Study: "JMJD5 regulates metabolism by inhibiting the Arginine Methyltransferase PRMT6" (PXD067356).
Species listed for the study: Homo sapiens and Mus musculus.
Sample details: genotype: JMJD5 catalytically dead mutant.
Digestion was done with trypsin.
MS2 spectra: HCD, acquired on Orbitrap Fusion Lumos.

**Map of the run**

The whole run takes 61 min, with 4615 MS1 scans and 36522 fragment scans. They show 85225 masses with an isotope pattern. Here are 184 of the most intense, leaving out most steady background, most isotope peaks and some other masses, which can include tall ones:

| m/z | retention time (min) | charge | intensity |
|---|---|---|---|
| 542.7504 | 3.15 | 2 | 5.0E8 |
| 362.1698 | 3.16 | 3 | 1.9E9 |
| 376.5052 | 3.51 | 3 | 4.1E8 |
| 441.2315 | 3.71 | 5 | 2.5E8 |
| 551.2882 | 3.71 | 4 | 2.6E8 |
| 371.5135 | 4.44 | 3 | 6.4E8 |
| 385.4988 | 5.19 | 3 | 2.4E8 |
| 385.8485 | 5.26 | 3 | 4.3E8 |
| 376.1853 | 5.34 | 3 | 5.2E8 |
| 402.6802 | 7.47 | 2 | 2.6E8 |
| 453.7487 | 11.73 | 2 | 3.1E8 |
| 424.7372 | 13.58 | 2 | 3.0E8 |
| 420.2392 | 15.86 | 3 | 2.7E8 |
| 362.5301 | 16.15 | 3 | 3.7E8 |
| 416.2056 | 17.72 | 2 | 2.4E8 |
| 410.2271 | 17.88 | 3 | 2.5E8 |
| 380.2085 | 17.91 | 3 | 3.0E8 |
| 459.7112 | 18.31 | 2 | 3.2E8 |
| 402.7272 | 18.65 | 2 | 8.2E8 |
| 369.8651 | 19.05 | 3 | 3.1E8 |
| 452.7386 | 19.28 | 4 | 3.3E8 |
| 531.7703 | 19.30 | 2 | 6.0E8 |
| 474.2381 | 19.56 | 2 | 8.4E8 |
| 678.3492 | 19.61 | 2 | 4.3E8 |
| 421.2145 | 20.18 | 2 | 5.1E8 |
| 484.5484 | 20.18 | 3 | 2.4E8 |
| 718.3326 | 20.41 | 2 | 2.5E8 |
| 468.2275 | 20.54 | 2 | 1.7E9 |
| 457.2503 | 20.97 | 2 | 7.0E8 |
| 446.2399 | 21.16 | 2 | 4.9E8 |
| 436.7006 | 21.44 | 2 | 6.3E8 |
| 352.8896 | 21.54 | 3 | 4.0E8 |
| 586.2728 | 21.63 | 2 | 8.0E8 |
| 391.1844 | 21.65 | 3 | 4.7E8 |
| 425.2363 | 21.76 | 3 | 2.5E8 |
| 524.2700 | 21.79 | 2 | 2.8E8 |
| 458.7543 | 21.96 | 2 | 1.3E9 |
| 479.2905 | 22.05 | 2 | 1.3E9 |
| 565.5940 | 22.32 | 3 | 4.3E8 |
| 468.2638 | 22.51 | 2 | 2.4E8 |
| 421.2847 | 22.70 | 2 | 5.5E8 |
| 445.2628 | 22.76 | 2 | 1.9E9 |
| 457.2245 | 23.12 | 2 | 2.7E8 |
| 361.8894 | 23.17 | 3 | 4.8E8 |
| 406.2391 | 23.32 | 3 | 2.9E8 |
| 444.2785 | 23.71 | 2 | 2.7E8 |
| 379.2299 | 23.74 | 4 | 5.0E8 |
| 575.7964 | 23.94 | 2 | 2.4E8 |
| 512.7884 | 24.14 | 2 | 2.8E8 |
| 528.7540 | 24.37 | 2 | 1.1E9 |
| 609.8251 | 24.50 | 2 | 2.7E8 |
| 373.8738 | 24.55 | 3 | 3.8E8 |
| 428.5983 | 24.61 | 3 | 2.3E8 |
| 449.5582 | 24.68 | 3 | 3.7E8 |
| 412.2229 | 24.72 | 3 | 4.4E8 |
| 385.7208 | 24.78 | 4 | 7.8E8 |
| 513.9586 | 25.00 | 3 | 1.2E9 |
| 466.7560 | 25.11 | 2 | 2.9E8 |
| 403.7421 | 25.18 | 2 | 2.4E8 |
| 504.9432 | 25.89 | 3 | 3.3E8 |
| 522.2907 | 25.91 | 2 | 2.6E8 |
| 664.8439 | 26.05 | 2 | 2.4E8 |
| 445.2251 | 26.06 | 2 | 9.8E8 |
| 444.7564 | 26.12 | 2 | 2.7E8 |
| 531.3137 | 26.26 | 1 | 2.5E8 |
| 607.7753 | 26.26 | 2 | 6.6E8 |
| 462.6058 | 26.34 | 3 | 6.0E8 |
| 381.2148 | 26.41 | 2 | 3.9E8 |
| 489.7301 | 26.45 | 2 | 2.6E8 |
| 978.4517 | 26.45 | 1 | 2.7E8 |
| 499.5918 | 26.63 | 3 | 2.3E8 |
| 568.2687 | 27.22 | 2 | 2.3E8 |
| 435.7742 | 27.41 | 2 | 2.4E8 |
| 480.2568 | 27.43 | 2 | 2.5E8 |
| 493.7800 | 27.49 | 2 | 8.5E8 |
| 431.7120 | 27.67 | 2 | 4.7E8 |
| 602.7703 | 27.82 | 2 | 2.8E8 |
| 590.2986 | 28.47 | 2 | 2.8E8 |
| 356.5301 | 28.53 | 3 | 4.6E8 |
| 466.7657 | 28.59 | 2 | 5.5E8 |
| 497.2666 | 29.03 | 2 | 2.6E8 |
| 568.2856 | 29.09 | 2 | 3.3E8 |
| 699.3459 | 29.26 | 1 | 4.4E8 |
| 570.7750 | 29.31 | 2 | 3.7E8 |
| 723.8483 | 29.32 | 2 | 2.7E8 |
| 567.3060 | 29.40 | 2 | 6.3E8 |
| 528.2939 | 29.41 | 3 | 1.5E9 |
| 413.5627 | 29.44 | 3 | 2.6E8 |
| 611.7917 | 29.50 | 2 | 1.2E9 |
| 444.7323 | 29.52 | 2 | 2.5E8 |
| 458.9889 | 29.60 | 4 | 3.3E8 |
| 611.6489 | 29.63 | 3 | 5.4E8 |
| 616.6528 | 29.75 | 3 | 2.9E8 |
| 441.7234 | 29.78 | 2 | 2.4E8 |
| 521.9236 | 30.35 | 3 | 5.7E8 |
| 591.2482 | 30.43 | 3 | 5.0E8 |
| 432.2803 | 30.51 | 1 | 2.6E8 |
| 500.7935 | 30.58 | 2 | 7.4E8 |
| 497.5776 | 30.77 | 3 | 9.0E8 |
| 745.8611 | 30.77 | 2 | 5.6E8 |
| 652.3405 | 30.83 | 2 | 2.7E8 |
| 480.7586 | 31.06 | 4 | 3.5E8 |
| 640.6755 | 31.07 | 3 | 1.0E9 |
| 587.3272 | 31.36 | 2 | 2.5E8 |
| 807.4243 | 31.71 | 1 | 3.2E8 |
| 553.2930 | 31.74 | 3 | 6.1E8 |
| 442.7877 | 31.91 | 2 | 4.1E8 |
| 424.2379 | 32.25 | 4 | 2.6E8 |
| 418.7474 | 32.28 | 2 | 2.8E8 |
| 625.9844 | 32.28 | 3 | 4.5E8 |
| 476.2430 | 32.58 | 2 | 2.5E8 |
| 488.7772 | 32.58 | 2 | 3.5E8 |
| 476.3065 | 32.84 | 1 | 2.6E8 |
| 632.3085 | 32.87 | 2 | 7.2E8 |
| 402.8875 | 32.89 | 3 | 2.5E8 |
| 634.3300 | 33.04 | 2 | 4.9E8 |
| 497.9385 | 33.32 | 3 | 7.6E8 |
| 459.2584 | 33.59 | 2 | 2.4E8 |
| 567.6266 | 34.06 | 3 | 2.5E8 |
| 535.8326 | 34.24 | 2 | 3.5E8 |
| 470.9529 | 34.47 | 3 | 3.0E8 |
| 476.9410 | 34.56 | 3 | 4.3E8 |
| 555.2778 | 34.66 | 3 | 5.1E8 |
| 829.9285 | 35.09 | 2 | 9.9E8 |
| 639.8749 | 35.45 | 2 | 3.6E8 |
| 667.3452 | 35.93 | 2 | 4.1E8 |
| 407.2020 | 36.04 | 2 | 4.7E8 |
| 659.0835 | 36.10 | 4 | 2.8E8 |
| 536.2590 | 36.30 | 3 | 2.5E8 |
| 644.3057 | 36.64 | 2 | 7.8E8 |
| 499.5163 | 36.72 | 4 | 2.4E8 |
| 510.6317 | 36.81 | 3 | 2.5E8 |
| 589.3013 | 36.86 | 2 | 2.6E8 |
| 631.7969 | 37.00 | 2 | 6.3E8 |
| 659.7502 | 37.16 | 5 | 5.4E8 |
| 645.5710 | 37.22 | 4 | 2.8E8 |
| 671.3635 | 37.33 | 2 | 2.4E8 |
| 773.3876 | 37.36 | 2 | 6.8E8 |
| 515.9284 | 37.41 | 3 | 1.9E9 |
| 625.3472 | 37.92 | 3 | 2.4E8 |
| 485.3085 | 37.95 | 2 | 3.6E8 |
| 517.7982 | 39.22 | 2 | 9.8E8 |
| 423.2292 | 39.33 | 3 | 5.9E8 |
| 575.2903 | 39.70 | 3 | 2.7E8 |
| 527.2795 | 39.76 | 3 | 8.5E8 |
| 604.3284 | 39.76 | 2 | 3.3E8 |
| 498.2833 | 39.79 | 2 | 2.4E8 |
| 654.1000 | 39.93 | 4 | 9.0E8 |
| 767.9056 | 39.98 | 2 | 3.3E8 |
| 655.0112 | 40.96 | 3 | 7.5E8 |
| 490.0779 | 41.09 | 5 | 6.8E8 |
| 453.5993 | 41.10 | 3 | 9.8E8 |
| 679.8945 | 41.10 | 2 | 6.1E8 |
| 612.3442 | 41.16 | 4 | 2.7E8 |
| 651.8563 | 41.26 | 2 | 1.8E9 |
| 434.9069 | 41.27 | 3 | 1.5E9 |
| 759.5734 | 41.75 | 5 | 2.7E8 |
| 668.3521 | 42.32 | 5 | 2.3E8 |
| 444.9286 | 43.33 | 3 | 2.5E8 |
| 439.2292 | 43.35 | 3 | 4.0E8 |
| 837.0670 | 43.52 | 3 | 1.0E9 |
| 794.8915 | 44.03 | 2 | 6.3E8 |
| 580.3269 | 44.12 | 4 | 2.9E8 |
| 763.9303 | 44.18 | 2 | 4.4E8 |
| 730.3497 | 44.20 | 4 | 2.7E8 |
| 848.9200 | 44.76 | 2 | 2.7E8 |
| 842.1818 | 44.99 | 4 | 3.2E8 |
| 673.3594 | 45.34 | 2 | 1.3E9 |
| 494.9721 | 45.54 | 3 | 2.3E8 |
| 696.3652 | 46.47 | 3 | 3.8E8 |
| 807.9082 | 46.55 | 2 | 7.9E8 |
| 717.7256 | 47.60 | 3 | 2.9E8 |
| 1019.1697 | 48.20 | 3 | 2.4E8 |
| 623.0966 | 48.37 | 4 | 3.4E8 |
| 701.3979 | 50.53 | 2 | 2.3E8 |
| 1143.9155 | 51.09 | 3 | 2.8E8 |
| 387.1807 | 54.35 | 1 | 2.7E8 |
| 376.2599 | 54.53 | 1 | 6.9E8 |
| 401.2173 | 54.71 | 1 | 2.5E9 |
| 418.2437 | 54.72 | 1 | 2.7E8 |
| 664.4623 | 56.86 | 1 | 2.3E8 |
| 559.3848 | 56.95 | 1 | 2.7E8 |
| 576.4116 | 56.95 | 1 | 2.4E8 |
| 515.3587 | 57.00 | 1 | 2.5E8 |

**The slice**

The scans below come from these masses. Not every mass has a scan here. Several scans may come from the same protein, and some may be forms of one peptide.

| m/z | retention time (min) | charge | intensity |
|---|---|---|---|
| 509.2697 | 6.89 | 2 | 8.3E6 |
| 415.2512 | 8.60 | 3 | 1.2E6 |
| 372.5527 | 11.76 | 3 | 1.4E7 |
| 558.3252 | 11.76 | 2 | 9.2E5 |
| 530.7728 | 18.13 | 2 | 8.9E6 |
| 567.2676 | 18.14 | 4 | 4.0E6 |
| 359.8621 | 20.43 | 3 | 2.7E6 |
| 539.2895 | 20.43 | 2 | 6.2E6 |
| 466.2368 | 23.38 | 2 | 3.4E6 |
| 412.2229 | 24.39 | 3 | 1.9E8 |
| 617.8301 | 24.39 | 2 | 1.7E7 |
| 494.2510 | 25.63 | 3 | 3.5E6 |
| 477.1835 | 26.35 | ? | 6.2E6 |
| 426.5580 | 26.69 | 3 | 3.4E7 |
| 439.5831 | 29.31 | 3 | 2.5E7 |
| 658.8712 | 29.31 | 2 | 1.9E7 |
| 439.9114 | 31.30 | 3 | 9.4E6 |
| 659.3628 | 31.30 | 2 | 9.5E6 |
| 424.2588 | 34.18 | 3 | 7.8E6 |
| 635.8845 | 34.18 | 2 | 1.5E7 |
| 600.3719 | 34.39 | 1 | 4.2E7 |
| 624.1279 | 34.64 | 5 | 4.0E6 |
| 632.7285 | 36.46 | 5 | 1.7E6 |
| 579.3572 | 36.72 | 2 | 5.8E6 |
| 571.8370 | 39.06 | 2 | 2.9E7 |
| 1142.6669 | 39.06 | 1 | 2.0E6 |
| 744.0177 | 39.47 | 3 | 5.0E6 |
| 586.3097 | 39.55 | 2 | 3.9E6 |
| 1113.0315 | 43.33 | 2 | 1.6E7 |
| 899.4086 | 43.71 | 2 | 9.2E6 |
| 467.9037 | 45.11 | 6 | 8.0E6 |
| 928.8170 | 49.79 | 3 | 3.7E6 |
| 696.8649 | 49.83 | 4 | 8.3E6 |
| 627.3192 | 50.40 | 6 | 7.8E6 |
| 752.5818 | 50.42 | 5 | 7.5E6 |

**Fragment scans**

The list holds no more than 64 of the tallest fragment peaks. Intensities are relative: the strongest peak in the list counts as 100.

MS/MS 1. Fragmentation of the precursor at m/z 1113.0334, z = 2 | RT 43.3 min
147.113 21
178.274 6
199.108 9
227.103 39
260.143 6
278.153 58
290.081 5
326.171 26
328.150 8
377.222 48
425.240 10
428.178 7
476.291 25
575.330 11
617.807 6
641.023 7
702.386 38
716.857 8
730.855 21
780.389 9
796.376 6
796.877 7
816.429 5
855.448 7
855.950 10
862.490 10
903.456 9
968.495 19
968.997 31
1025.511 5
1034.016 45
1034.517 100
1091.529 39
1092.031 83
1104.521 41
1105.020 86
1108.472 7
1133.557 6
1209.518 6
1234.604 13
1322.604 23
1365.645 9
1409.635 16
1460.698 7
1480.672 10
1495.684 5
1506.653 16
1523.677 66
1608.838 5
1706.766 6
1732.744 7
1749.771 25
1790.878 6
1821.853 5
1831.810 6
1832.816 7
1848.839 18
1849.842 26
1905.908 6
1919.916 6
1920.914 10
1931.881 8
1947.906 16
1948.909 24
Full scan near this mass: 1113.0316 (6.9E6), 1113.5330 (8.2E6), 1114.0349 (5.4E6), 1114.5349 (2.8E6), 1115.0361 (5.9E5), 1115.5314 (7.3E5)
Peptide call: [+43.0058]-DMPETSFTRTISNPEVVMK
Confidence: more likely than not
Matched peaks:
y1: 147.113
internal PE-CO: 199.108
internal PE: 227.103
y2-H2O: 260.143
y2: 278.153
b2: 290.081
internal PEV: 326.171
internal PET: 328.150
y3: 377.222
internal PEVV: 425.240
internal SNPE: 428.178
y4: 476.291
y6: 702.386
y7: 816.429
y15++: 855.448
y15++ iso1: 855.950
y8: 903.456
y17++: 968.495
y17++ iso1: 968.997
y18-NH3++: 1025.511
y18++: 1034.016
y18++ iso1: 1034.517
p-NH3++: 1104.521
p-NH3++ iso1: 1105.020
b9: 1108.472
b10: 1209.518
b11: 1322.604
b12: 1409.635
a13: 1495.684
b13-NH3: 1506.653
b13: 1523.677
y14: 1608.838
b15-NH3: 1732.744
b15: 1749.771
b16-NH3: 1831.810
b16-NH3 iso1: 1832.816
b16: 1848.839
b16 iso1: 1849.842
a17: 1919.916
a17 iso1: 1920.914
b17: 1947.906
b17 iso1: 1948.909

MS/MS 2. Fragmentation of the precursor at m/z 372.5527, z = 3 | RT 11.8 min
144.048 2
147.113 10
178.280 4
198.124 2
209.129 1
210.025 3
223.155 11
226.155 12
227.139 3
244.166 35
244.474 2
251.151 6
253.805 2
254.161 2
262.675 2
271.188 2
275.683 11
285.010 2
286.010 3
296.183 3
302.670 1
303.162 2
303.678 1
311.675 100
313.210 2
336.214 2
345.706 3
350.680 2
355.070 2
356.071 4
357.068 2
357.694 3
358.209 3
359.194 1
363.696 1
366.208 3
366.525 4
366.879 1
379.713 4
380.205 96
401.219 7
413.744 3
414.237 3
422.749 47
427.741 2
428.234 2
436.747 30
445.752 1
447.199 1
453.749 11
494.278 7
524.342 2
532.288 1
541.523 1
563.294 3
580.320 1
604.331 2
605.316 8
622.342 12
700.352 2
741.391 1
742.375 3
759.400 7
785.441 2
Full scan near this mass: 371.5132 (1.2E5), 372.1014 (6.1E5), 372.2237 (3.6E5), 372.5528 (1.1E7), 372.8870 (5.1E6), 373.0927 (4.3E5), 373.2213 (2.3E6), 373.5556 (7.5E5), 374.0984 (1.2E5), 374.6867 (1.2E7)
Peptide call: RRPPDHIPK
Confidence: almost certain
Matched peaks:
y1: 147.113
internal HI-CO: 223.155
y2-H2O: 226.155
y2-NH3: 227.139
y2: 244.166
internal HI: 251.151
b4++: 254.161
b2-NH3: 296.183
b5-H2O++: 302.670
b5-NH3++: 303.162
b5++: 311.675
b2: 313.210
p-NH3+++: 366.879
b6++: 380.205
b7-H2O++: 427.741
b7-NH3++: 428.234
b7++: 436.747
internal PPDH: 447.199
b5-H2O: 604.331
b5-NH3: 605.316
b5: 622.342
b6-H2O: 741.391
b6-NH3: 742.375
b6: 759.400

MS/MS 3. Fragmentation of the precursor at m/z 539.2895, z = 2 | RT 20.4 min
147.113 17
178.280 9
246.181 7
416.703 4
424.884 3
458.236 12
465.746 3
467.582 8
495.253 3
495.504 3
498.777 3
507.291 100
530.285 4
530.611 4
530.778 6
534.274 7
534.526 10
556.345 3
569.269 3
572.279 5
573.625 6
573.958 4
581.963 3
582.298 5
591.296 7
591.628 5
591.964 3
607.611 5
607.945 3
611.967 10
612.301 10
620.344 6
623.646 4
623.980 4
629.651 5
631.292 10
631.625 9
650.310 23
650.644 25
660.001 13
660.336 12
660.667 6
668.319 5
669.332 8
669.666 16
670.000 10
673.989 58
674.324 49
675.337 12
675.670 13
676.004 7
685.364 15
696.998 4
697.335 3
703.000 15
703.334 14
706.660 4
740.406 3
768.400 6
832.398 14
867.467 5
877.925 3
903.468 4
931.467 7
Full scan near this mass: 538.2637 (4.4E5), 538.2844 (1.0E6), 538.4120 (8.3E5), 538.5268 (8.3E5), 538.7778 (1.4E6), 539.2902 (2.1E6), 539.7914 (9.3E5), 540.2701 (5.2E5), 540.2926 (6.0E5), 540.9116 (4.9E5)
Peptide call: RSVDGGLM[+15.9949]VK
Confidence: almost certain
Matched peaks:
y1: 147.113
y2: 246.181
b8++: 416.703
b4: 458.236
p-CH4SO++: 507.291
p-H2O++: 530.285
p-NH3++: 530.778
y6-CH4SO: 556.345
b6: 572.279
y6: 620.344
b7: 685.364
b8-CH4SO: 768.400
b8: 832.398
b9-CH4SO: 867.467
y9-H2O: 903.468
b9: 931.467

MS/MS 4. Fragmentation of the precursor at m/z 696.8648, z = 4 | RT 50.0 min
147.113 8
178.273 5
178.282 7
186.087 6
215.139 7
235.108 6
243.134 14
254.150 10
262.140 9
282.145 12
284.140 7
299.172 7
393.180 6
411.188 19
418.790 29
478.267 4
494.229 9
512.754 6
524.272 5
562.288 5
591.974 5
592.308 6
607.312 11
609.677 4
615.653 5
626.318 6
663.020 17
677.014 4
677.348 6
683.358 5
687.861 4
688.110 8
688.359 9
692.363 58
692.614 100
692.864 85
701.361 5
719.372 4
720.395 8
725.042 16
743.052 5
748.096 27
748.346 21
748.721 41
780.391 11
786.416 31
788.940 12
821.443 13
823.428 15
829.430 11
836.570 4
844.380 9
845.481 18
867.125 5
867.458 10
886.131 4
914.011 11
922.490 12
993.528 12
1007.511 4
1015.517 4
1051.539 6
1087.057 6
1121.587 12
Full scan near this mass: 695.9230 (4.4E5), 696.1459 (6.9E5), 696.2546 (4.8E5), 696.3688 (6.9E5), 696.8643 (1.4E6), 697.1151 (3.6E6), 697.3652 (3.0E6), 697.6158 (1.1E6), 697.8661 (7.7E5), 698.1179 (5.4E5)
Peptide call: QGLELAADC[+57.0215]HLSRIVQATTLLTMDK
Confidence: almost certain
Matched peaks:
y1: 147.113
b2: 186.087
internal TL: 215.139
internal LE: 243.134
y2: 262.140
b3-NH3: 282.145
b3: 299.172
y3: 393.180
b4-NH3: 411.188
y4: 494.229
b5-NH3: 524.272
y5: 607.312
y16+++: 609.677
y17+++: 663.020
p-H2O++++: 692.363
p-NH3++++: 692.614
p-NH3++++ iso1: 692.864
y18+++: 701.361
y6: 720.395
y19+++: 725.042
y20+++: 748.721
b8-H2O: 780.391
y21+++: 786.416
y14++: 788.940
y7: 821.443
b15-H2O++: 823.428
y22+++: 829.430
y15++: 845.481
y23+++: 867.125
y23+++ iso1: 867.458
y24+++: 886.131
y16++: 914.011
y8: 922.490
y9: 993.528
y18++: 1051.539
y19++: 1087.057
y10: 1121.587

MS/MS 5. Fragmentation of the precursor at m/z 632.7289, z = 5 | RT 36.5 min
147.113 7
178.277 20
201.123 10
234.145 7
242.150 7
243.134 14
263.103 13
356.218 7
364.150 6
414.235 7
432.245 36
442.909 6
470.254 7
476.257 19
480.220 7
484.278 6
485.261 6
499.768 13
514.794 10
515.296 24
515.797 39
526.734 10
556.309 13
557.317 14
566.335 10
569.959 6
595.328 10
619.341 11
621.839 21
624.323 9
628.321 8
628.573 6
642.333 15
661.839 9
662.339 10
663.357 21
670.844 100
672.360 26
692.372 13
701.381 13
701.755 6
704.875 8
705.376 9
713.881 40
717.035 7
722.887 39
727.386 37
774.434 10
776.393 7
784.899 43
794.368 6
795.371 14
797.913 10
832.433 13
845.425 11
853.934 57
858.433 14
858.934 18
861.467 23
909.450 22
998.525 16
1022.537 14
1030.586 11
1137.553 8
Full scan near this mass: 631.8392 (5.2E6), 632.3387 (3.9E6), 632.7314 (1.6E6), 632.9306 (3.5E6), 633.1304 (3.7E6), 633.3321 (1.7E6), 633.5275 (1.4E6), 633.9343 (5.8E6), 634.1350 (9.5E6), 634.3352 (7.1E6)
Peptide call: [+43.0058]-GPRHKPGIVQETTFDLGGDIHSGTALPTSK
Confidence: about even
Matched peaks:
y1: 147.113
y2: 234.145
internal FD: 263.103
internal TFD: 364.150
y4-H2O: 414.235
y4: 432.245
b9-H2O++: 484.278
y15+++: 485.261
y10++: 499.768
y11++: 556.309
b10++: 557.317
b5: 619.341
b11++: 621.839
y13++: 642.333
y14-H2O++: 661.839
y14-H2O++ iso1: 662.339
b12-H2O++: 663.357
y14++: 670.844
b12++: 672.360
b13-H2O++: 713.881
b13++: 722.887
y15++: 727.386
y8: 774.434
y16-NH3++: 776.393
y16++: 784.899
b15-NH3++: 845.425
b15++: 853.934
y17++: 858.433
y17++ iso1: 858.934
y9: 861.467
y10: 998.525

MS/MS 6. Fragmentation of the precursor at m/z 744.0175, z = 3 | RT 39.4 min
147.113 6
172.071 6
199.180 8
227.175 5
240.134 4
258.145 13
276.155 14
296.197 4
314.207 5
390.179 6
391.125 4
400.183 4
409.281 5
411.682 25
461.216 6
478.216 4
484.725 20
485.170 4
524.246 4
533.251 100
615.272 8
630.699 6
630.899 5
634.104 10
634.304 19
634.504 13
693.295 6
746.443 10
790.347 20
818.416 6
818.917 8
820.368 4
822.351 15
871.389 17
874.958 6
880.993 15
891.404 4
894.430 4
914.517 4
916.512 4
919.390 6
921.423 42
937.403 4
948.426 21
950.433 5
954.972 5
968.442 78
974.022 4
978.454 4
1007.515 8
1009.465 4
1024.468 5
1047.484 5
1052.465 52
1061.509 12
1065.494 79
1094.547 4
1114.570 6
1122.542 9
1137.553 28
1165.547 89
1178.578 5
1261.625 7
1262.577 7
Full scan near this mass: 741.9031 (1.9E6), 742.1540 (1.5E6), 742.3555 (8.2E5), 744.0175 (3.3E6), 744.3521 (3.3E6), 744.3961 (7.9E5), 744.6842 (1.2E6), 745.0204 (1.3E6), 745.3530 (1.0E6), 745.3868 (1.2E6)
Peptide call: [+43.0058]-DYC[+57.0215]IARVMLPPGAQHSDEK
Confidence: highly likely
Matched peaks:
y1: 147.113
y2-H2O: 258.145
y2: 276.155
b6++: 411.682
b7++: 461.216
y4: 478.216
y9++: 484.725
y10-H2O++: 524.246
y10++: 533.251
y5: 615.272
y15++: 818.416
y15++ iso1: 818.917
b6: 822.351
y8: 871.389
y16++: 874.958
b7: 921.423
y9-H2O: 950.433
y17++: 954.972
y9: 968.442
a8: 1024.468
y10-H2O: 1047.484
b8: 1052.465
y10: 1065.494
a9: 1137.553
b9: 1165.547
y11: 1178.578

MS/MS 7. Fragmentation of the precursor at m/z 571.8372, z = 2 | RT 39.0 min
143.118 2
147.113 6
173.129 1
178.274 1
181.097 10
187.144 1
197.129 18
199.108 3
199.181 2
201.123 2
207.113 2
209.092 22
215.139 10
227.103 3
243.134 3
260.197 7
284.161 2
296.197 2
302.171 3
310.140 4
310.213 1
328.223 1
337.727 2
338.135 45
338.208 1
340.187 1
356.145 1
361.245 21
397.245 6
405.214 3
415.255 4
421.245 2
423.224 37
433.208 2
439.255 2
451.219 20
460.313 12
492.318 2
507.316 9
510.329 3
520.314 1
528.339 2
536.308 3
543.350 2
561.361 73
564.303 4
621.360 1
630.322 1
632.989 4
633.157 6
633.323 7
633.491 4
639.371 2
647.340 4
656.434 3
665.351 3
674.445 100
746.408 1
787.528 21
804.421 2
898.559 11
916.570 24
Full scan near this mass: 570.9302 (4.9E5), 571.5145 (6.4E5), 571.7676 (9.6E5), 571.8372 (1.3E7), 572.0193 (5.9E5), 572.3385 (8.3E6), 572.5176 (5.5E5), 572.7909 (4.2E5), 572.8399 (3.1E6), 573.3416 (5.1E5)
Peptide call: EPEIITVTLK
Confidence: almost certain
Matched peaks:
y1: 147.113
internal TV-CO: 173.129
internal IT-CO: 187.144
internal IT-H2O: 197.129
a2: 199.108
internal TV: 201.123
b2-H2O: 209.092
internal IT: 215.139
b2: 227.103
internal EI: 243.134
y2: 260.197
internal TVT-H2O: 284.161
internal TVT: 302.171
internal IIT-H2O: 310.213
internal IIT: 328.223
y6++: 337.727
b3-H2O: 338.135
internal PEI: 340.187
b3: 356.145
y3: 361.245
internal ITVT: 415.255
b4-H2O: 451.219
y4: 460.313
y9++: 507.316
y5-H2O: 543.350
y5: 561.361
b5-H2O: 564.303
y6-H2O: 656.434
b6-H2O: 665.351
y6: 674.445
y7: 787.528
y8-H2O: 898.559
y8: 916.570

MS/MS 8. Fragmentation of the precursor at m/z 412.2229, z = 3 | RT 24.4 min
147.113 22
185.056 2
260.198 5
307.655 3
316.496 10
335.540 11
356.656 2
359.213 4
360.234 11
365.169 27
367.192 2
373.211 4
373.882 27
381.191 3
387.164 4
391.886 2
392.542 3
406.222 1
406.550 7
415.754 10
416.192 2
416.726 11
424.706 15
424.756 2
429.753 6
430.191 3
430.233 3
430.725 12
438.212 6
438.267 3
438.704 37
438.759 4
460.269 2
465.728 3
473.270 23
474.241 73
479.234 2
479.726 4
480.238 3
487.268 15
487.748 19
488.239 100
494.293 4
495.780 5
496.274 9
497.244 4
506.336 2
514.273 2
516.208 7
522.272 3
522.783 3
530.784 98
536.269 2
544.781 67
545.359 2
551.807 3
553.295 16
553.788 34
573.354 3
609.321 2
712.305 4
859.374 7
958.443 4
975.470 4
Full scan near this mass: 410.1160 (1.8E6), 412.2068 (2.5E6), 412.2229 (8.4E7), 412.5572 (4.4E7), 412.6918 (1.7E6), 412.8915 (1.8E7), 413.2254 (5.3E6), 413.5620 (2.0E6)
Peptide call: DDREGRFVLK
Confidence: almost certain
Matched peaks:
y1: 147.113
y2: 260.198
y8+++: 335.540
b6-NH3++: 356.656
y6++: 360.234
b6++: 365.169
y9+++: 373.882
b3: 387.164
p-H2O+++: 406.222
p-NH3+++: 406.550
y7-H2O++: 415.754
y7++: 424.756
b7-NH3++: 430.191
b7++: 438.704
internal GRFV: 460.269
b8-H2O++: 479.234
b8-NH3++: 479.726
b8++: 488.239
y8-NH3++: 494.293
y4: 506.336
b4: 516.208
b9-NH3++: 536.269
b9++: 544.781
y9-NH3++: 551.807
b6-NH3: 712.305
b7-NH3: 859.374
b8-NH3: 958.443
b8: 975.470

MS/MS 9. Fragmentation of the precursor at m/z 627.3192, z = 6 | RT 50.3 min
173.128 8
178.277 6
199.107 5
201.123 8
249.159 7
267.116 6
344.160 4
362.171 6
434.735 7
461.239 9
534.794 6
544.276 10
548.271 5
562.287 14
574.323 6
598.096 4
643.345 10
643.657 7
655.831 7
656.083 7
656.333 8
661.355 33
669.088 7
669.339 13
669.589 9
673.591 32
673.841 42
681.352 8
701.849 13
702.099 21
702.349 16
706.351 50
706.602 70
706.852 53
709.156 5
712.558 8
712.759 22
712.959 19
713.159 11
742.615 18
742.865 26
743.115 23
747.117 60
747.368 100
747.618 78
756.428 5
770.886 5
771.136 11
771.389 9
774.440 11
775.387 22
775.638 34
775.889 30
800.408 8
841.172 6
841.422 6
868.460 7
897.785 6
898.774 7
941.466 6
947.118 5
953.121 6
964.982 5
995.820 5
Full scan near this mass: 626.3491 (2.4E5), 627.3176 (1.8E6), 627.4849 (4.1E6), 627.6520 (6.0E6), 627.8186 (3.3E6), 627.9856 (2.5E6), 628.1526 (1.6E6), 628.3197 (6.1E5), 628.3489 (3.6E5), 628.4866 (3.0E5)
Peptide call: LSPTYVLYMAC[+57.0215]RYVLSNQYRPDISPTERTHK
Confidence: highly likely
Matched peaks:
a2: 173.128
b2: 201.123
y7++: 434.735
y9++: 534.794
b5-H2O: 544.276
b5: 562.287
b6-H2O: 643.345
y16+++: 643.657
b6: 661.355
y17+++: 681.352
b7-H2O: 756.428
b7: 774.440
y13++: 800.408
y7: 868.460
y23+++: 941.466
y16++: 964.982
y24+++: 995.820

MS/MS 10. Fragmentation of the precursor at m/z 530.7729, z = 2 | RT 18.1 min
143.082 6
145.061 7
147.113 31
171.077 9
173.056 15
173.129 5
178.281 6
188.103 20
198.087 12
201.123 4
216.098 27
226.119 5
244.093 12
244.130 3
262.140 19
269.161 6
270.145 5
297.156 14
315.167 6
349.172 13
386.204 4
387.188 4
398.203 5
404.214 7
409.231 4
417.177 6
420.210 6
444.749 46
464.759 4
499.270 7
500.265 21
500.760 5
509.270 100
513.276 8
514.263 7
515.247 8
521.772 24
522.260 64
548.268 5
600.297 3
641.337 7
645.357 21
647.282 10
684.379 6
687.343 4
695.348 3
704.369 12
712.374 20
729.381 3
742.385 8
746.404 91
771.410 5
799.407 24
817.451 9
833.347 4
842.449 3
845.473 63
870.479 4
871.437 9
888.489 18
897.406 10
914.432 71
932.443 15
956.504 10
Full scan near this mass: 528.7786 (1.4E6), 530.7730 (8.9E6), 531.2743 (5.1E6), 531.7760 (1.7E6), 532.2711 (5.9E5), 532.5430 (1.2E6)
Peptide call: [+43.0058]-EALRQASDK
Confidence: highly likely
Matched peaks:
a1: 145.061
y1: 147.113
b1: 173.056
a2: 216.098
b2: 244.093
y2-H2O: 244.130
y2: 262.140
y3: 349.172
y7++: 409.231
y4: 420.210
y8++: 444.749
b4: 513.276
p-H2O++: 521.772
p-NH3++: 522.260
y5: 548.268
b5: 641.337
a6: 684.379
y6-NH3: 687.343
b6-NH3: 695.348
y6: 704.369
b6: 712.374
a7: 771.410
b7: 799.407
y7: 817.451
y8-H2O: 870.479
y8: 888.489
b8-NH3: 897.406
b8: 914.432

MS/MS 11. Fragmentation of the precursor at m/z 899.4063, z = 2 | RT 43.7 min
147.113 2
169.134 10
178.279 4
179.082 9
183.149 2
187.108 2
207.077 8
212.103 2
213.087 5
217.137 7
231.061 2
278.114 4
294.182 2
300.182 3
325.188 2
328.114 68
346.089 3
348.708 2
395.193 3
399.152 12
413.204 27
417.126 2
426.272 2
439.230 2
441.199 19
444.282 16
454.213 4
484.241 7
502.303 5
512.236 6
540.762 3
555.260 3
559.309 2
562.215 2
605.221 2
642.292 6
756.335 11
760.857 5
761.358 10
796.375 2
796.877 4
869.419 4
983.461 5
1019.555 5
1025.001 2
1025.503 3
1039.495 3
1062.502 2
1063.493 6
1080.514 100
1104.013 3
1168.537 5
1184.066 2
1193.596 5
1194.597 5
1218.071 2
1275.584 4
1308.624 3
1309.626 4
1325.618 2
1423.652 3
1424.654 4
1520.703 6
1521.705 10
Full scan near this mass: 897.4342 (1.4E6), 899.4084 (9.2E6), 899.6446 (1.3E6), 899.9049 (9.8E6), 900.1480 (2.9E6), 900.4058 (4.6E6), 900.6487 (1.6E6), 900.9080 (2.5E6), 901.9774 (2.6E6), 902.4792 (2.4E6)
Peptide call: [+43.0058]-YAPDDIPNINSTC[+57.0215]FK
Confidence: highly likely
Matched peaks:
y1: 147.113
a1: 179.082
b1: 207.077
internal PN: 212.103
internal PD: 213.087
internal DD: 231.061
b2: 278.114
y2: 294.182
internal IPN: 325.188
internal PDD: 328.114
internal APDD: 399.152
internal PNIN: 439.230
internal PDDI: 441.199
y3: 454.213
y9++: 540.762
y4: 555.260
b5: 605.221
y5: 642.292
y6: 756.335
y13++: 760.857
y14++: 796.375
y7: 869.419
y8: 983.461
y9-H2O: 1062.502
y9-NH3: 1063.493
y9: 1080.514
y10: 1193.596
y10 iso1: 1194.597
y11: 1308.624
y11 iso1: 1309.626
y12: 1423.652
y12 iso1: 1424.654
y13: 1520.703

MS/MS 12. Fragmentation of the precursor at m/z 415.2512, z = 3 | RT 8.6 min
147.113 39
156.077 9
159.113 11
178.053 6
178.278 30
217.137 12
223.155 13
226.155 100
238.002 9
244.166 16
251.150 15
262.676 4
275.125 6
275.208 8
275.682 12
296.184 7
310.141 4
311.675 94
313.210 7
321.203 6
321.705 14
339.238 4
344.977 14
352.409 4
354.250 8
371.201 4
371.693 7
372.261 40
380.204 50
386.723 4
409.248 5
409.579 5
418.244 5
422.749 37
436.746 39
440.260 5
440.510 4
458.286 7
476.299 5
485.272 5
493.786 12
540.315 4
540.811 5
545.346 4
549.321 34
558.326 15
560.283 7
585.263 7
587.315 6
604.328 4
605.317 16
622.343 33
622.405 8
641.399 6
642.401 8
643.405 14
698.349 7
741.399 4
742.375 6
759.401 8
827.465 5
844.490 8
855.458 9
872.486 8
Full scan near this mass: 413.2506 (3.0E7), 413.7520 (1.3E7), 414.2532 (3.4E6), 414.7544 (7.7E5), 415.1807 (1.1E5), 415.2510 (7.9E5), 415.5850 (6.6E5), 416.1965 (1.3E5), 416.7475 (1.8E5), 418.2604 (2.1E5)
Compared with scan 2, the neutral mass is about 128.10 Da heavier. Recurring here: scan 2's b2, b5, b5++, b6, b6++, b7++ and y1. Moved by the same mass: that scan's y2 to 372.261 (y3 here).
Peptide call: RRPPDHIPKK
Confidence: almost certain
Matched peaks:
y1: 147.113
internal HI-CO: 223.155
internal PK: 226.155
internal HI: 251.150
y2: 275.208
b2-NH3: 296.184
internal PPD: 310.141
b5++: 311.675
b2: 313.210
internal IPK: 339.238
y3-H2O: 354.250
b6-H2O++: 371.201
b6-NH3++: 371.693
y3: 372.261
b6++: 380.204
p-H2O+++: 409.248
p-NH3+++: 409.579
b7++: 436.746
internal HIPK: 476.299
b8++: 485.272
b9-H2O++: 540.315
b9-NH3++: 540.811
b9++: 549.321
internal PPDHI: 560.283
b5-H2O: 604.328
b5-NH3: 605.317
b5: 622.343
y5: 622.405
b6-NH3: 742.375
b6: 759.401
a7: 844.490
b7-NH3: 855.458
b7: 872.486

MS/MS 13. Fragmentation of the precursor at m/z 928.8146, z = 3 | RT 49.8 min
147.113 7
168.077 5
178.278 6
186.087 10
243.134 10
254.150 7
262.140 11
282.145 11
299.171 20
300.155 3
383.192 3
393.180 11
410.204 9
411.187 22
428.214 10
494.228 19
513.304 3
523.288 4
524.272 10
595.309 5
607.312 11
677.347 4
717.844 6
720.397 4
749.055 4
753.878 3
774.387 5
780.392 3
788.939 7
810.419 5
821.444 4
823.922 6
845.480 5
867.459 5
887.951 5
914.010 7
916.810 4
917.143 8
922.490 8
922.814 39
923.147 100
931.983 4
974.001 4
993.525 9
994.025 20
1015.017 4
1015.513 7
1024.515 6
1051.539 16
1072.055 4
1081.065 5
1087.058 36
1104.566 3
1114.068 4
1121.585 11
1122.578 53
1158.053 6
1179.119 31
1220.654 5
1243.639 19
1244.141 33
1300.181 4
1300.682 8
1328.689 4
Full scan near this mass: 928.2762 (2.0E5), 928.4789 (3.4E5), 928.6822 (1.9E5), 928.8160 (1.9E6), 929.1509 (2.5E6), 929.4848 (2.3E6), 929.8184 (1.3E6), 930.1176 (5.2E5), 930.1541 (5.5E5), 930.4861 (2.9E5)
Same neutral mass as scan 4, at another charge and at about the same time. Shared peaks include scan 4's y8, y9, y10, y14++, y15++, y16++, y18++ and y19++.
Peptide call: QGLELAADC[+57.0215]HLSRIVQATTLLTMDK
Confidence: almost certain
Matched peaks:
y1: 147.113
b2-H2O: 168.077
b2: 186.087
internal LE: 243.134
y2: 262.140
b3-NH3: 282.145
b3: 299.171
internal GLE: 300.155
y3: 393.180
b4-H2O: 410.204
b4-NH3: 411.187
b4: 428.214
y4: 494.228
b5-H2O: 523.288
b5-NH3: 524.272
b6-NH3: 595.309
y5: 607.312
b13-NH3++: 717.844
y6: 720.397
b14-NH3++: 774.387
b8-H2O: 780.392
y14++: 788.939
y7: 821.444
b15-NH3++: 823.922
y15++: 845.480
b16-NH3++: 887.951
y16++: 914.010
y8: 922.490
p-H2O+++: 922.814
p-NH3+++: 923.147
b17++: 931.983
y9: 993.525
y17++: 994.025
b19-NH3++: 1024.515
y18++: 1051.539
b20-NH3++: 1081.065
y19++: 1087.058
y10-NH3: 1104.566
y20-NH3++: 1114.068
y10: 1121.585
y20++: 1122.578
y21++: 1179.119
y11: 1220.654
y22++: 1243.639
y22++ iso1: 1244.141
y23++: 1300.181
y23++ iso1: 1300.682
y24++: 1328.689

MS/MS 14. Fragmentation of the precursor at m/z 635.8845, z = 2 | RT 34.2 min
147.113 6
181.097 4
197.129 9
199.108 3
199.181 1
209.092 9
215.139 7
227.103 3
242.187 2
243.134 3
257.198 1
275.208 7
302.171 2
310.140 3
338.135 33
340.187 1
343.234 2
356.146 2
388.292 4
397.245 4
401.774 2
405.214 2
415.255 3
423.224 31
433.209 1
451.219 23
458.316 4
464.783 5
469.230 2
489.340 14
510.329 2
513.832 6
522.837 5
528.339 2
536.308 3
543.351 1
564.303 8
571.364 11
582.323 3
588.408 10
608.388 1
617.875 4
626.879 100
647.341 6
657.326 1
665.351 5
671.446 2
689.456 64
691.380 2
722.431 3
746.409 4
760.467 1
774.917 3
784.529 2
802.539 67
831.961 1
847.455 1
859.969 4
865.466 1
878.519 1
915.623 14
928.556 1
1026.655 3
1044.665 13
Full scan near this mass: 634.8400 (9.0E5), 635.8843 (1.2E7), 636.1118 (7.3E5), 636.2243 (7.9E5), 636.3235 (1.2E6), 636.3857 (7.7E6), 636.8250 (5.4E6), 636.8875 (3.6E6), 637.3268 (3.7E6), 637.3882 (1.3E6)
Relative to scan 7, this peptide measures about 128.09 Da heavier. Shared peaks include that scan's b2, b3 and y1. Shifted by that mass: scan 7's y2 to 388.292 (y3 here), y3 to 489.340 (y4 here), y4 to 588.408 (y5 here), y5 to 689.456 (y6 here), y6 to 802.539 (y7 here).
Peptide call: EPEIITVTLKK
Confidence: almost certain
Matched peaks:
y1: 147.113
internal IT-H2O: 197.129
a2: 199.108
b2-H2O: 209.092
internal IT: 215.139
b2: 227.103
internal LK: 242.187
internal EI: 243.134
y2-H2O: 257.198
y2: 275.208
internal TVT: 302.171
b3-H2O: 338.135
internal PEI: 340.187
internal TLK: 343.234
b3: 356.146
y3: 388.292
y7++: 401.774
internal ITVT: 415.255
b4-H2O: 451.219
y8++: 458.316
b4: 469.230
y4: 489.340
y9-H2O++: 513.832
y9++: 522.837
b5-H2O: 564.303
y10++: 571.364
y5: 588.408
p-H2O++: 626.879
b6-H2O: 665.351
y6-H2O: 671.446
y6: 689.456
y7-H2O: 784.529
y7: 802.539
b8-H2O: 865.466
y8: 915.623
y9-H2O: 1026.655
y9: 1044.665

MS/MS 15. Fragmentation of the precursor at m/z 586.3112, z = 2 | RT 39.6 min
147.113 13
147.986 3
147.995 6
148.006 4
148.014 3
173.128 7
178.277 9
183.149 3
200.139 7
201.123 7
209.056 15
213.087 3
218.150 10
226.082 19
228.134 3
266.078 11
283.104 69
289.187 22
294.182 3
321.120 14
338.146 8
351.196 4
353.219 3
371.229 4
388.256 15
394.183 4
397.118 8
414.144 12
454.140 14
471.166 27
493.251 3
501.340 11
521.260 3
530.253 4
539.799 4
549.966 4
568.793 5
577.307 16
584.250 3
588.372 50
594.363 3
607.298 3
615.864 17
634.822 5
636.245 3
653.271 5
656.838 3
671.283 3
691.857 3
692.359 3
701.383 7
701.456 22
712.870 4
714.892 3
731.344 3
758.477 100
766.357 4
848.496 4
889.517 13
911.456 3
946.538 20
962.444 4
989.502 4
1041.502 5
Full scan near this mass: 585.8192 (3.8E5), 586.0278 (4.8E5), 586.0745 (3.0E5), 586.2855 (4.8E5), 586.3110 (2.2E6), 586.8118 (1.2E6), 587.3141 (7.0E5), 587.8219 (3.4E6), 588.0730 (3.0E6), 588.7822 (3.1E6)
Peptide call: [-17.0265]-QNGMGLSIVAAK
Confidence: almost certain
Matched peaks:
y1: 147.113
y2-H2O: 200.139
y2-NH3: 201.123
b2-NH3: 209.056
y2: 218.150
b2: 226.082
b3-NH3: 266.078
b3: 283.104
y3: 289.187
y4-NH3: 371.229
y4: 388.256
b4-NH3: 397.118
b4: 414.144
b5-NH3: 454.140
b5: 471.166
y5: 501.340
p-H2O++: 577.307
b6: 584.250
y6: 588.372
b7-H2O: 653.271
b7: 671.283
y7: 701.456
y8: 758.477
b8-H2O: 766.357
y9: 889.517
y10: 946.538

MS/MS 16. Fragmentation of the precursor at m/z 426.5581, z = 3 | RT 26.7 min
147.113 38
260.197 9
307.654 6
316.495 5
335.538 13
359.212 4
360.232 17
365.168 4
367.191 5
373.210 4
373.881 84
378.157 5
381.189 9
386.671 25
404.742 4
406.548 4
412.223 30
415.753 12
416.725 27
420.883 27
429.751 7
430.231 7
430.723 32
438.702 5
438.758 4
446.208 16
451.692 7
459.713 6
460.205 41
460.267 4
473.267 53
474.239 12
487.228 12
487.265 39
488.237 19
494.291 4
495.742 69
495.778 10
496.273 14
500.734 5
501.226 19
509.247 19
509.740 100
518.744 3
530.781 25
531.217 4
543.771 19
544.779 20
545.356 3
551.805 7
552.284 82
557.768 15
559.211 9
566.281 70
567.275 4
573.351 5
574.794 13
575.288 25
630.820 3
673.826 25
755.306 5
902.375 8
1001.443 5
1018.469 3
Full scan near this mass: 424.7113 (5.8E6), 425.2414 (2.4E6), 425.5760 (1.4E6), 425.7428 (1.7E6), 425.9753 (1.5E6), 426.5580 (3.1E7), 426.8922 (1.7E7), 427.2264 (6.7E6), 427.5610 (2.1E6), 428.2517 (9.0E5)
Peptide call: [+43.0058]-DDREGRFVLK
Confidence: about even
Matched peaks:
y1: 147.113
y2: 260.197
y8+++: 335.538
y6++: 360.232
y9+++: 373.881
b6-NH3++: 378.157
b6++: 386.671
p-NH3+++: 420.883
b7-NH3++: 451.692
b7++: 460.205
internal GRFV: 460.267
y8-NH3++: 494.291
b8-H2O++: 500.734
b8-NH3++: 501.226
b8++: 509.740
a4: 531.217
y9-NH3++: 551.805
b9-NH3++: 557.768
b4: 559.211
b9++: 566.281
b6-NH3: 755.306
b7-NH3: 902.375
b8-NH3: 1001.443
b8: 1018.469

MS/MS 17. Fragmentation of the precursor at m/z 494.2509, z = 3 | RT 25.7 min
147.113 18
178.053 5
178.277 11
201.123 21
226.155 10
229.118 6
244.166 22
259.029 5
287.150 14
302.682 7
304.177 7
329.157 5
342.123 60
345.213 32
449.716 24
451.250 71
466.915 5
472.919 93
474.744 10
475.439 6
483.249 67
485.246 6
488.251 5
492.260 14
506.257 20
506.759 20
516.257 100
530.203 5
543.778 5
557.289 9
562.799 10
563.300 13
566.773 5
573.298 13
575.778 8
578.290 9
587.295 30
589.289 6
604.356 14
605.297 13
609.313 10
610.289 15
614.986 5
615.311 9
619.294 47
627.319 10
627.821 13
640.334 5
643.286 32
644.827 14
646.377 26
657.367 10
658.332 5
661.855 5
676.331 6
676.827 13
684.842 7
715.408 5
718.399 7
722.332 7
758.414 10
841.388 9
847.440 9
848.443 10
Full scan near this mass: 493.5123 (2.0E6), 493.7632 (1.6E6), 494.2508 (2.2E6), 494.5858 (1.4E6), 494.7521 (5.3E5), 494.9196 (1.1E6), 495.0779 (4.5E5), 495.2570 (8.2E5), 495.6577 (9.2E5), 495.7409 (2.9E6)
Peptide call: FRPDMRM[+15.9949]LSSPK
Confidence: about even
Close rivals: FRPDM[+15.9949]RMLSSPK (less likely)
The peaks do not settle the modification site.
Matched peaks (top candidate):
y1: 147.113
y2-H2O: 226.155
y2: 244.166
b2-NH3: 287.150
b2: 304.177
y8-CH4SO++: 451.250
p-CH4SO+++: 472.919
y8++: 483.249
p-H2O+++: 488.251
b4: 516.257
y10-CH4SO++: 557.289
b9-H2O++: 566.773
b9++: 575.778
y10++: 589.289
b10-H2O++: 610.289
b10++: 619.294
y11-H2O++: 658.332

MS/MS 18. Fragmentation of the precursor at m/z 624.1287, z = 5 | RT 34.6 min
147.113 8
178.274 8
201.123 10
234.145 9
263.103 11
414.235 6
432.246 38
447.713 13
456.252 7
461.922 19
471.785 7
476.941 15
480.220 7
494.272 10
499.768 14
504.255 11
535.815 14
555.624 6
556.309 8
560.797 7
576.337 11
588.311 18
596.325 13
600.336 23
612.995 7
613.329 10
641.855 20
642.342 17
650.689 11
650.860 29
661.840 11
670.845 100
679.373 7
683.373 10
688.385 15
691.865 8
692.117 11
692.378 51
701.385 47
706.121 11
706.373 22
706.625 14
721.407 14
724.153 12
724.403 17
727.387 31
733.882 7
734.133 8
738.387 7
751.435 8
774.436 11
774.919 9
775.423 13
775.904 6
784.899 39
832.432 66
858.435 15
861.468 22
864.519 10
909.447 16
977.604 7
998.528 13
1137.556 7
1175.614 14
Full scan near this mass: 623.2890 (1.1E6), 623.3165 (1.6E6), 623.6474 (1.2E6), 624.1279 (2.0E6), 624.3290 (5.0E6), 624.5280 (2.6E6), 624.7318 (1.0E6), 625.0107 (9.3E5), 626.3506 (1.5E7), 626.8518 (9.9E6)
Peptide call: GPRHKPGIVQETTFDLGGDIHSGTALPTSK
Confidence: almost certain
Matched peaks:
y1: 147.113
y2: 234.145
internal FD: 263.103
y4-H2O: 414.235
y4: 432.246
b9++: 471.785
y10++: 499.768
b10++: 535.815
y11++: 556.309
b5: 576.337
b11++: 600.336
b12-H2O++: 641.855
b12++: 650.860
y14-H2O++: 661.840
y14++: 670.845
b13-H2O++: 692.378
b13++: 701.385
y15++: 727.387
y8: 774.436
b14++: 774.919
b14++ iso1: 775.423
y16++: 784.899
b15++: 832.432
y17++: 858.435
y9: 861.468
y10: 998.528

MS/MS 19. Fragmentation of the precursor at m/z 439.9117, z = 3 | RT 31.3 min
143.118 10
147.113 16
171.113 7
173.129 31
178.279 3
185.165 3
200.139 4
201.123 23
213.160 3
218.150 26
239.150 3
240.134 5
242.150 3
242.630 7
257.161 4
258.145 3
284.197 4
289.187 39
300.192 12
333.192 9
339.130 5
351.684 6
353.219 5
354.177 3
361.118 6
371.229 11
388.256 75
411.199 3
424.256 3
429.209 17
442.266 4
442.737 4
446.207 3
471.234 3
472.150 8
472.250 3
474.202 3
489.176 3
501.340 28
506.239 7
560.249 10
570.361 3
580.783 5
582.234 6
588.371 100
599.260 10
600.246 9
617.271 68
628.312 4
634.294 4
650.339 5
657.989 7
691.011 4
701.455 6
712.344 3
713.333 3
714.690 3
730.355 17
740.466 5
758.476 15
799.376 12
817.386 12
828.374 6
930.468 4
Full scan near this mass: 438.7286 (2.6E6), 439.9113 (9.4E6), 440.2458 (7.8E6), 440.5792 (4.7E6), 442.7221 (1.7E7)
Compared with scan 15, the neutral mass is about 146.11 Da heavier. The peaks in common include that scan's y1, y2, y3, y4, y5, y6, y7 and y8. Shifted by that mass: that scan's b3 to 429.209 (b4 here), b4 to 560.249 (b5 here), b5 to 617.271 (b6 here), b6 to 730.355 (b7 here), b7 to 817.386 (b8 here).
Peptide call: KQN[+0.9840]GMGLSIVAAK
Confidence: highly likely
Matched peaks:
internal GL-CO: 143.118
y1: 147.113
internal GL: 171.113
internal IV-CO: 185.165
y2-H2O: 200.139
y2-NH3: 201.123
internal IV: 213.160
y2: 218.150
b2-H2O: 239.150
b2-NH3: 240.134
internal VAA: 242.150
b2: 257.161
internal GLS: 258.145
internal IVA: 284.197
y3: 289.187
internal SIV: 300.192
b3-H2O: 354.177
internal N[+0.9840]GMG: 361.118
y4-NH3: 371.229
y4: 388.256
b4-H2O: 411.199
b4: 429.209
y5: 501.340
b5: 560.249
y6-H2O: 570.361
y6: 588.371
b6-H2O: 599.260
b6-NH3: 600.246
b6: 617.271
y7: 701.455
b7-H2O: 712.344
b7-NH3: 713.333
b7: 730.355
y8-H2O: 740.466
y8: 758.476
b8-H2O: 799.376
b8: 817.386
b9: 930.468

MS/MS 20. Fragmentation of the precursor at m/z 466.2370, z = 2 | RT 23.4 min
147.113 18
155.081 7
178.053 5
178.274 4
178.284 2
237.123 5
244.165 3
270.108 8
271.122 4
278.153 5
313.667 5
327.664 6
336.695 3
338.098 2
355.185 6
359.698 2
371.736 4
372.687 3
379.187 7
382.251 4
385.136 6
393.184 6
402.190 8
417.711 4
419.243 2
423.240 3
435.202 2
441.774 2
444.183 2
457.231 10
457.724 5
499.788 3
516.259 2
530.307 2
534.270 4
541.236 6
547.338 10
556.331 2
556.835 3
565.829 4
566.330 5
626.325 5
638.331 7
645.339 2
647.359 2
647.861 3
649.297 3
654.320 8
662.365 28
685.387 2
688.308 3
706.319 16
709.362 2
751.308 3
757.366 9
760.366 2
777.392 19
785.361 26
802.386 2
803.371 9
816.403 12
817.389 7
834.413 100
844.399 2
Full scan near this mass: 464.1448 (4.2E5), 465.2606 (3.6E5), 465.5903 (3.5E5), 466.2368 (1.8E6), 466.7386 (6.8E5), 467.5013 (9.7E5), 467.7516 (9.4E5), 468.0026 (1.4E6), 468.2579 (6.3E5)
Peptide call: PGDDRLMK
Confidence: almost certain
Matched peaks:
y1: 147.113
b2: 155.081
b3: 270.108
b5++: 271.122
y2: 278.153
b6++: 327.664
b4: 385.136
b7++: 393.184
y7++: 417.711
internal GDDR: 444.183
p-H2O++: 457.231
p-NH3++: 457.724
internal DRLM: 516.259
y4-NH3: 530.307
b5: 541.236
y4: 547.338
a6: 626.325
y5-NH3: 645.339
b6: 654.320
y5: 662.365
a7: 757.366
y6-NH3: 760.366
y6: 777.392
b7: 785.361
y7-H2O: 816.403
y7-NH3: 817.389
y7: 834.413

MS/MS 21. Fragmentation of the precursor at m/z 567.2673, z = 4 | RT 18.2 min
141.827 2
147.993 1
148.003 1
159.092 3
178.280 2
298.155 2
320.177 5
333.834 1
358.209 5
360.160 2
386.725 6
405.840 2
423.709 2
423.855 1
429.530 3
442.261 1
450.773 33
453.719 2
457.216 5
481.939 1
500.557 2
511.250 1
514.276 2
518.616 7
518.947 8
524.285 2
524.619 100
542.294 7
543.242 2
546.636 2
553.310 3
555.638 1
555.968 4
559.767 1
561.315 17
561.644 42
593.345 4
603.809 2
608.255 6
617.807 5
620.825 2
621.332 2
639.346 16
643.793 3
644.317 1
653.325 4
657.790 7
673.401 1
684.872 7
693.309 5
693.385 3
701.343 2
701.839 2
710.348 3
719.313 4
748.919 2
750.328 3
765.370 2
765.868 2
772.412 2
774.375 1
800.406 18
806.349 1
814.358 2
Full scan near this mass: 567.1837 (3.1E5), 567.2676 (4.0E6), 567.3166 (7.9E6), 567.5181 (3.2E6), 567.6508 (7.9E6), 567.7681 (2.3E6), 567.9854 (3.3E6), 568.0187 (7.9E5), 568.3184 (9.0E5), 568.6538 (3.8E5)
Peptide call: NRADHRSS[+79.9663]PNVANQPPSPGGK
Confidence: more likely than not
Close rivals: NRADHRS[+79.9663]SPNVANQPPSPGGK (less likely)
The peaks do not settle the modification site.
Matched peaks (top candidate):
y7++: 320.177
y4: 358.209
b10+++: 405.840
b8-H3PO4++: 453.719
b4: 457.216
b13+++: 500.557
y6-H2O: 524.285
y6: 542.294
b14+++: 543.242
b10++: 608.255
y7-H2O: 621.332
y7: 639.346
b12-H3PO4++: 644.317
b11++: 657.790
b12++: 693.309
b13-H3PO4++: 701.343
b13-H3PO4++ iso1: 701.839
b13++: 750.328
b14-H3PO4++: 765.370
b14-H3PO4++ iso1: 765.868
b14++: 814.358

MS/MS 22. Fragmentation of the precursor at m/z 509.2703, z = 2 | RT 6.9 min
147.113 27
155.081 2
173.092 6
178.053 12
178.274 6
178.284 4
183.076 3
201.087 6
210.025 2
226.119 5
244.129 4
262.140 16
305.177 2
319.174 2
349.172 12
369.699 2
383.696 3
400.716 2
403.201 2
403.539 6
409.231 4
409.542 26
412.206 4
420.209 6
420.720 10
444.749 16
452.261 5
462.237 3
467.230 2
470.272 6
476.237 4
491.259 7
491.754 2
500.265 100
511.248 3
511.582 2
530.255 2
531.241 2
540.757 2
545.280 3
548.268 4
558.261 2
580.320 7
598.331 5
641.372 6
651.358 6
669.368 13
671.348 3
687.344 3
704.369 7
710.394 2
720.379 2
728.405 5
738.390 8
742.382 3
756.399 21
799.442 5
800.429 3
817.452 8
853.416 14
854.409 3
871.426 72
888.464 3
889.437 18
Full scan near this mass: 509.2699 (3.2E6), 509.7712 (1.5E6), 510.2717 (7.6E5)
Relative to scan 10, this peptide measures about 43.01 Da lighter. Shared peaks include that scan's y2, y3, y4, y5, y6, y7, y7++ and y8++. Shifted by that mass: that scan's b2 to 201.087, b4 to 470.272, b5 to 598.331, b6 to 669.368, b7 to 756.399.
Peptide call: EALRQASDK
Confidence: almost certain
Matched peaks:
y1: 147.113
a2: 173.092
b2-H2O: 183.076
b2: 201.087
y2-H2O: 244.129
y2: 262.140
y3: 349.172
b7-H2O++: 369.699
y7-NH3++: 400.716
y7++: 409.231
y4: 420.209
y8++: 444.749
b4-H2O: 452.261
b4: 470.272
p-H2O++: 500.265
y5-H2O: 530.255
y5-NH3: 531.241
y5: 548.268
b5-H2O: 580.320
b5: 598.331
a6: 641.372
b6-H2O: 651.358
b6: 669.368
y6-NH3: 687.344
y6: 704.369
a7: 728.405
b7-H2O: 738.390
b7: 756.399
y7-H2O: 799.442
y7-NH3: 800.429
y7: 817.452
b8-H2O: 853.416
b8: 871.426

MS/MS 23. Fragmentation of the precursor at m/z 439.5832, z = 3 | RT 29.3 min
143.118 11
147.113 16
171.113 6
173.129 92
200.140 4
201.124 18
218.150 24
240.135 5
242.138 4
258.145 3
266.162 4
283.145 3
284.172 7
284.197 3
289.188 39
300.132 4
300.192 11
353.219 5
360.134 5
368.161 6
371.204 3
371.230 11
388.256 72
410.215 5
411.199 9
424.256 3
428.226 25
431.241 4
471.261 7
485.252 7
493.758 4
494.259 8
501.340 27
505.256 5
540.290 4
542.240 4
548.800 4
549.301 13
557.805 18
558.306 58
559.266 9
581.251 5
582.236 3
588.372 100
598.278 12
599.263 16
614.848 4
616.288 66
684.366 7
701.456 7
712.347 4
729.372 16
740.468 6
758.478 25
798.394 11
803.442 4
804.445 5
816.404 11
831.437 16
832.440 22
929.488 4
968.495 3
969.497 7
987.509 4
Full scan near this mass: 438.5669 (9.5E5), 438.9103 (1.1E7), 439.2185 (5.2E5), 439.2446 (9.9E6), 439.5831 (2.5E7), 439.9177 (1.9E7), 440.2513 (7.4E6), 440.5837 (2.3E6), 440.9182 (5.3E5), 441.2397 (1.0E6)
Compared with scan 19, this peptide measures about 0.99 Da lighter. Recurring here: scan 19's y1, y2, y3, y4, y5, y6, y7 and y8. Shifted by that mass: that scan's b4 to 428.226, b5 to 559.266, b6 to 616.288, b7 to 729.372, b8 to 816.404.
Peptide call: KQNGMGLSIVAAK
Confidence: almost certain
Matched peaks:
internal GL-CO: 143.118
y1: 147.113
internal GL: 171.113
y2-H2O: 200.140
y2-NH3: 201.124
y2: 218.150
b2-NH3: 240.135
internal GLS: 258.145
internal IVA: 284.197
y3: 289.188
b6-NH3++: 300.132
internal SIV: 300.192
internal NGMG: 360.134
b3: 371.204
y4-NH3: 371.230
y4: 388.256
b4-H2O: 410.215
b4-NH3: 411.199
b4: 428.226
y5: 501.340
b5-NH3: 542.240
b5: 559.266
y6: 588.372
b6-H2O: 598.278
b6-NH3: 599.263
b6: 616.288
y7: 701.456
b7-NH3: 712.347
b7: 729.372
y8-H2O: 740.468
y8: 758.478
b8-H2O: 798.394
b8: 816.404
b9: 929.488

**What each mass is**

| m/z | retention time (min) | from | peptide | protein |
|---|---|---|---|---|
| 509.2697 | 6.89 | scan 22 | EALRQASDK | AFDN |
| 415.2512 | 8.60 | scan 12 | RRPPDHIPKK | AFDN |
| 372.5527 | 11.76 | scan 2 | RRPPDHIPK | AFDN |
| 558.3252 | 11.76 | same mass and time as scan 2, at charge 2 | RRPPDHIPK | AFDN |
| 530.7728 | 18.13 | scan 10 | [+43.0058]-EALRQASDK | AFDN |
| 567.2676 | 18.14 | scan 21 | NRADHRSS[+79.9663]PNVANQPPSPGGK (site uncertain) | AFDN |
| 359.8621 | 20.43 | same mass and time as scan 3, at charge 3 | RSVDGGLM[+15.9949]VK | AFDN |
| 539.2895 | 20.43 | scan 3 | RSVDGGLM[+15.9949]VK | AFDN |
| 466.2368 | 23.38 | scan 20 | PGDDRLMK | AFDN |
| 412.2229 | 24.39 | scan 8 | DDREGRFVLK | AFDN |
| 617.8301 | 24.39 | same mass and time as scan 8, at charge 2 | DDREGRFVLK | AFDN |
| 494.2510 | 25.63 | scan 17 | FRPDMRM[+15.9949]LSSPK (site uncertain) | AFDN |
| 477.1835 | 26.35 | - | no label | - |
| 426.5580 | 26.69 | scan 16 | [+43.0058]-DDREGRFVLK (only a guess) | AFDN, if the peptide is right |
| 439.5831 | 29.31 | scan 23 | KQNGMGLSIVAAK | AFDN |
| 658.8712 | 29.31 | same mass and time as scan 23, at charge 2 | KQNGMGLSIVAAK | AFDN |
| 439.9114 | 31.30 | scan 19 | KQN[+0.9840]GMGLSIVAAK | AFDN |
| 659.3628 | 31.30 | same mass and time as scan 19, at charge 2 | KQN[+0.9840]GMGLSIVAAK | AFDN |
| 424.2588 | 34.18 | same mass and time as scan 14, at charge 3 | EPEIITVTLKK | AFDN |
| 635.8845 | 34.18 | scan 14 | EPEIITVTLKK | AFDN |
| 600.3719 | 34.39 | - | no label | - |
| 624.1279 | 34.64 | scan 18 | GPRHKPGIVQETTFDLGGDIHSGTALPTSK | AFDN |
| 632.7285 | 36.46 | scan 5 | [+43.0058]-GPRHKPGIVQETTFDLGGDIHSGTALPTSK (uncertain) | AFDN, if the peptide is right |
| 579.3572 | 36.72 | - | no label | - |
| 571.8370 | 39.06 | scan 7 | EPEIITVTLK | AFDN |
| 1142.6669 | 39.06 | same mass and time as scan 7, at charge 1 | EPEIITVTLK | AFDN |
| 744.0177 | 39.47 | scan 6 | [+43.0058]-DYC[+57.0215]IARVMLPPGAQHSDEK | AFDN |
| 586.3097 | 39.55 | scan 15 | [-17.0265]-QNGMGLSIVAAK | AFDN |
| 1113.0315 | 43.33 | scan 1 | [+43.0058]-DMPETSFTRTISNPEVVMK (uncertain) | AFDN, if the peptide is right |
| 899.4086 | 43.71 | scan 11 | [+43.0058]-YAPDDIPNINSTC[+57.0215]FK | AFDN |
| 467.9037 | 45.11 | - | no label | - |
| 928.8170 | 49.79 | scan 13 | QGLELAADC[+57.0215]HLSRIVQATTLLTMDK | AFDN |
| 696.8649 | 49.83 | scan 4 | QGLELAADC[+57.0215]HLSRIVQATTLLTMDK | AFDN |
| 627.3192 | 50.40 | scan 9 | LSPTYVLYMAC[+57.0215]RYVLSNQYRPDISPTERTHK | AFDN |
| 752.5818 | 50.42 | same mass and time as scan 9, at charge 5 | LSPTYVLYMAC[+57.0215]RYVLSNQYRPDISPTERTHK | AFDN |

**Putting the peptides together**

- Scans 2, 3, 4, 6, 7, 8, 9, 10, 11, 12, 13, 14, 15, 17, 18, 19, 20, 21, 22 and 23: 17 peptides of Afadin (AFDN, P55196). These scans cover residues 79-90, 120-129, 175-183, 294-312, 345-354, 511-550, 632-662, 833-872, 1004-1026 and 1158-1186 of its 1824 residues. Scans 1, 5 and 16 may belong here too.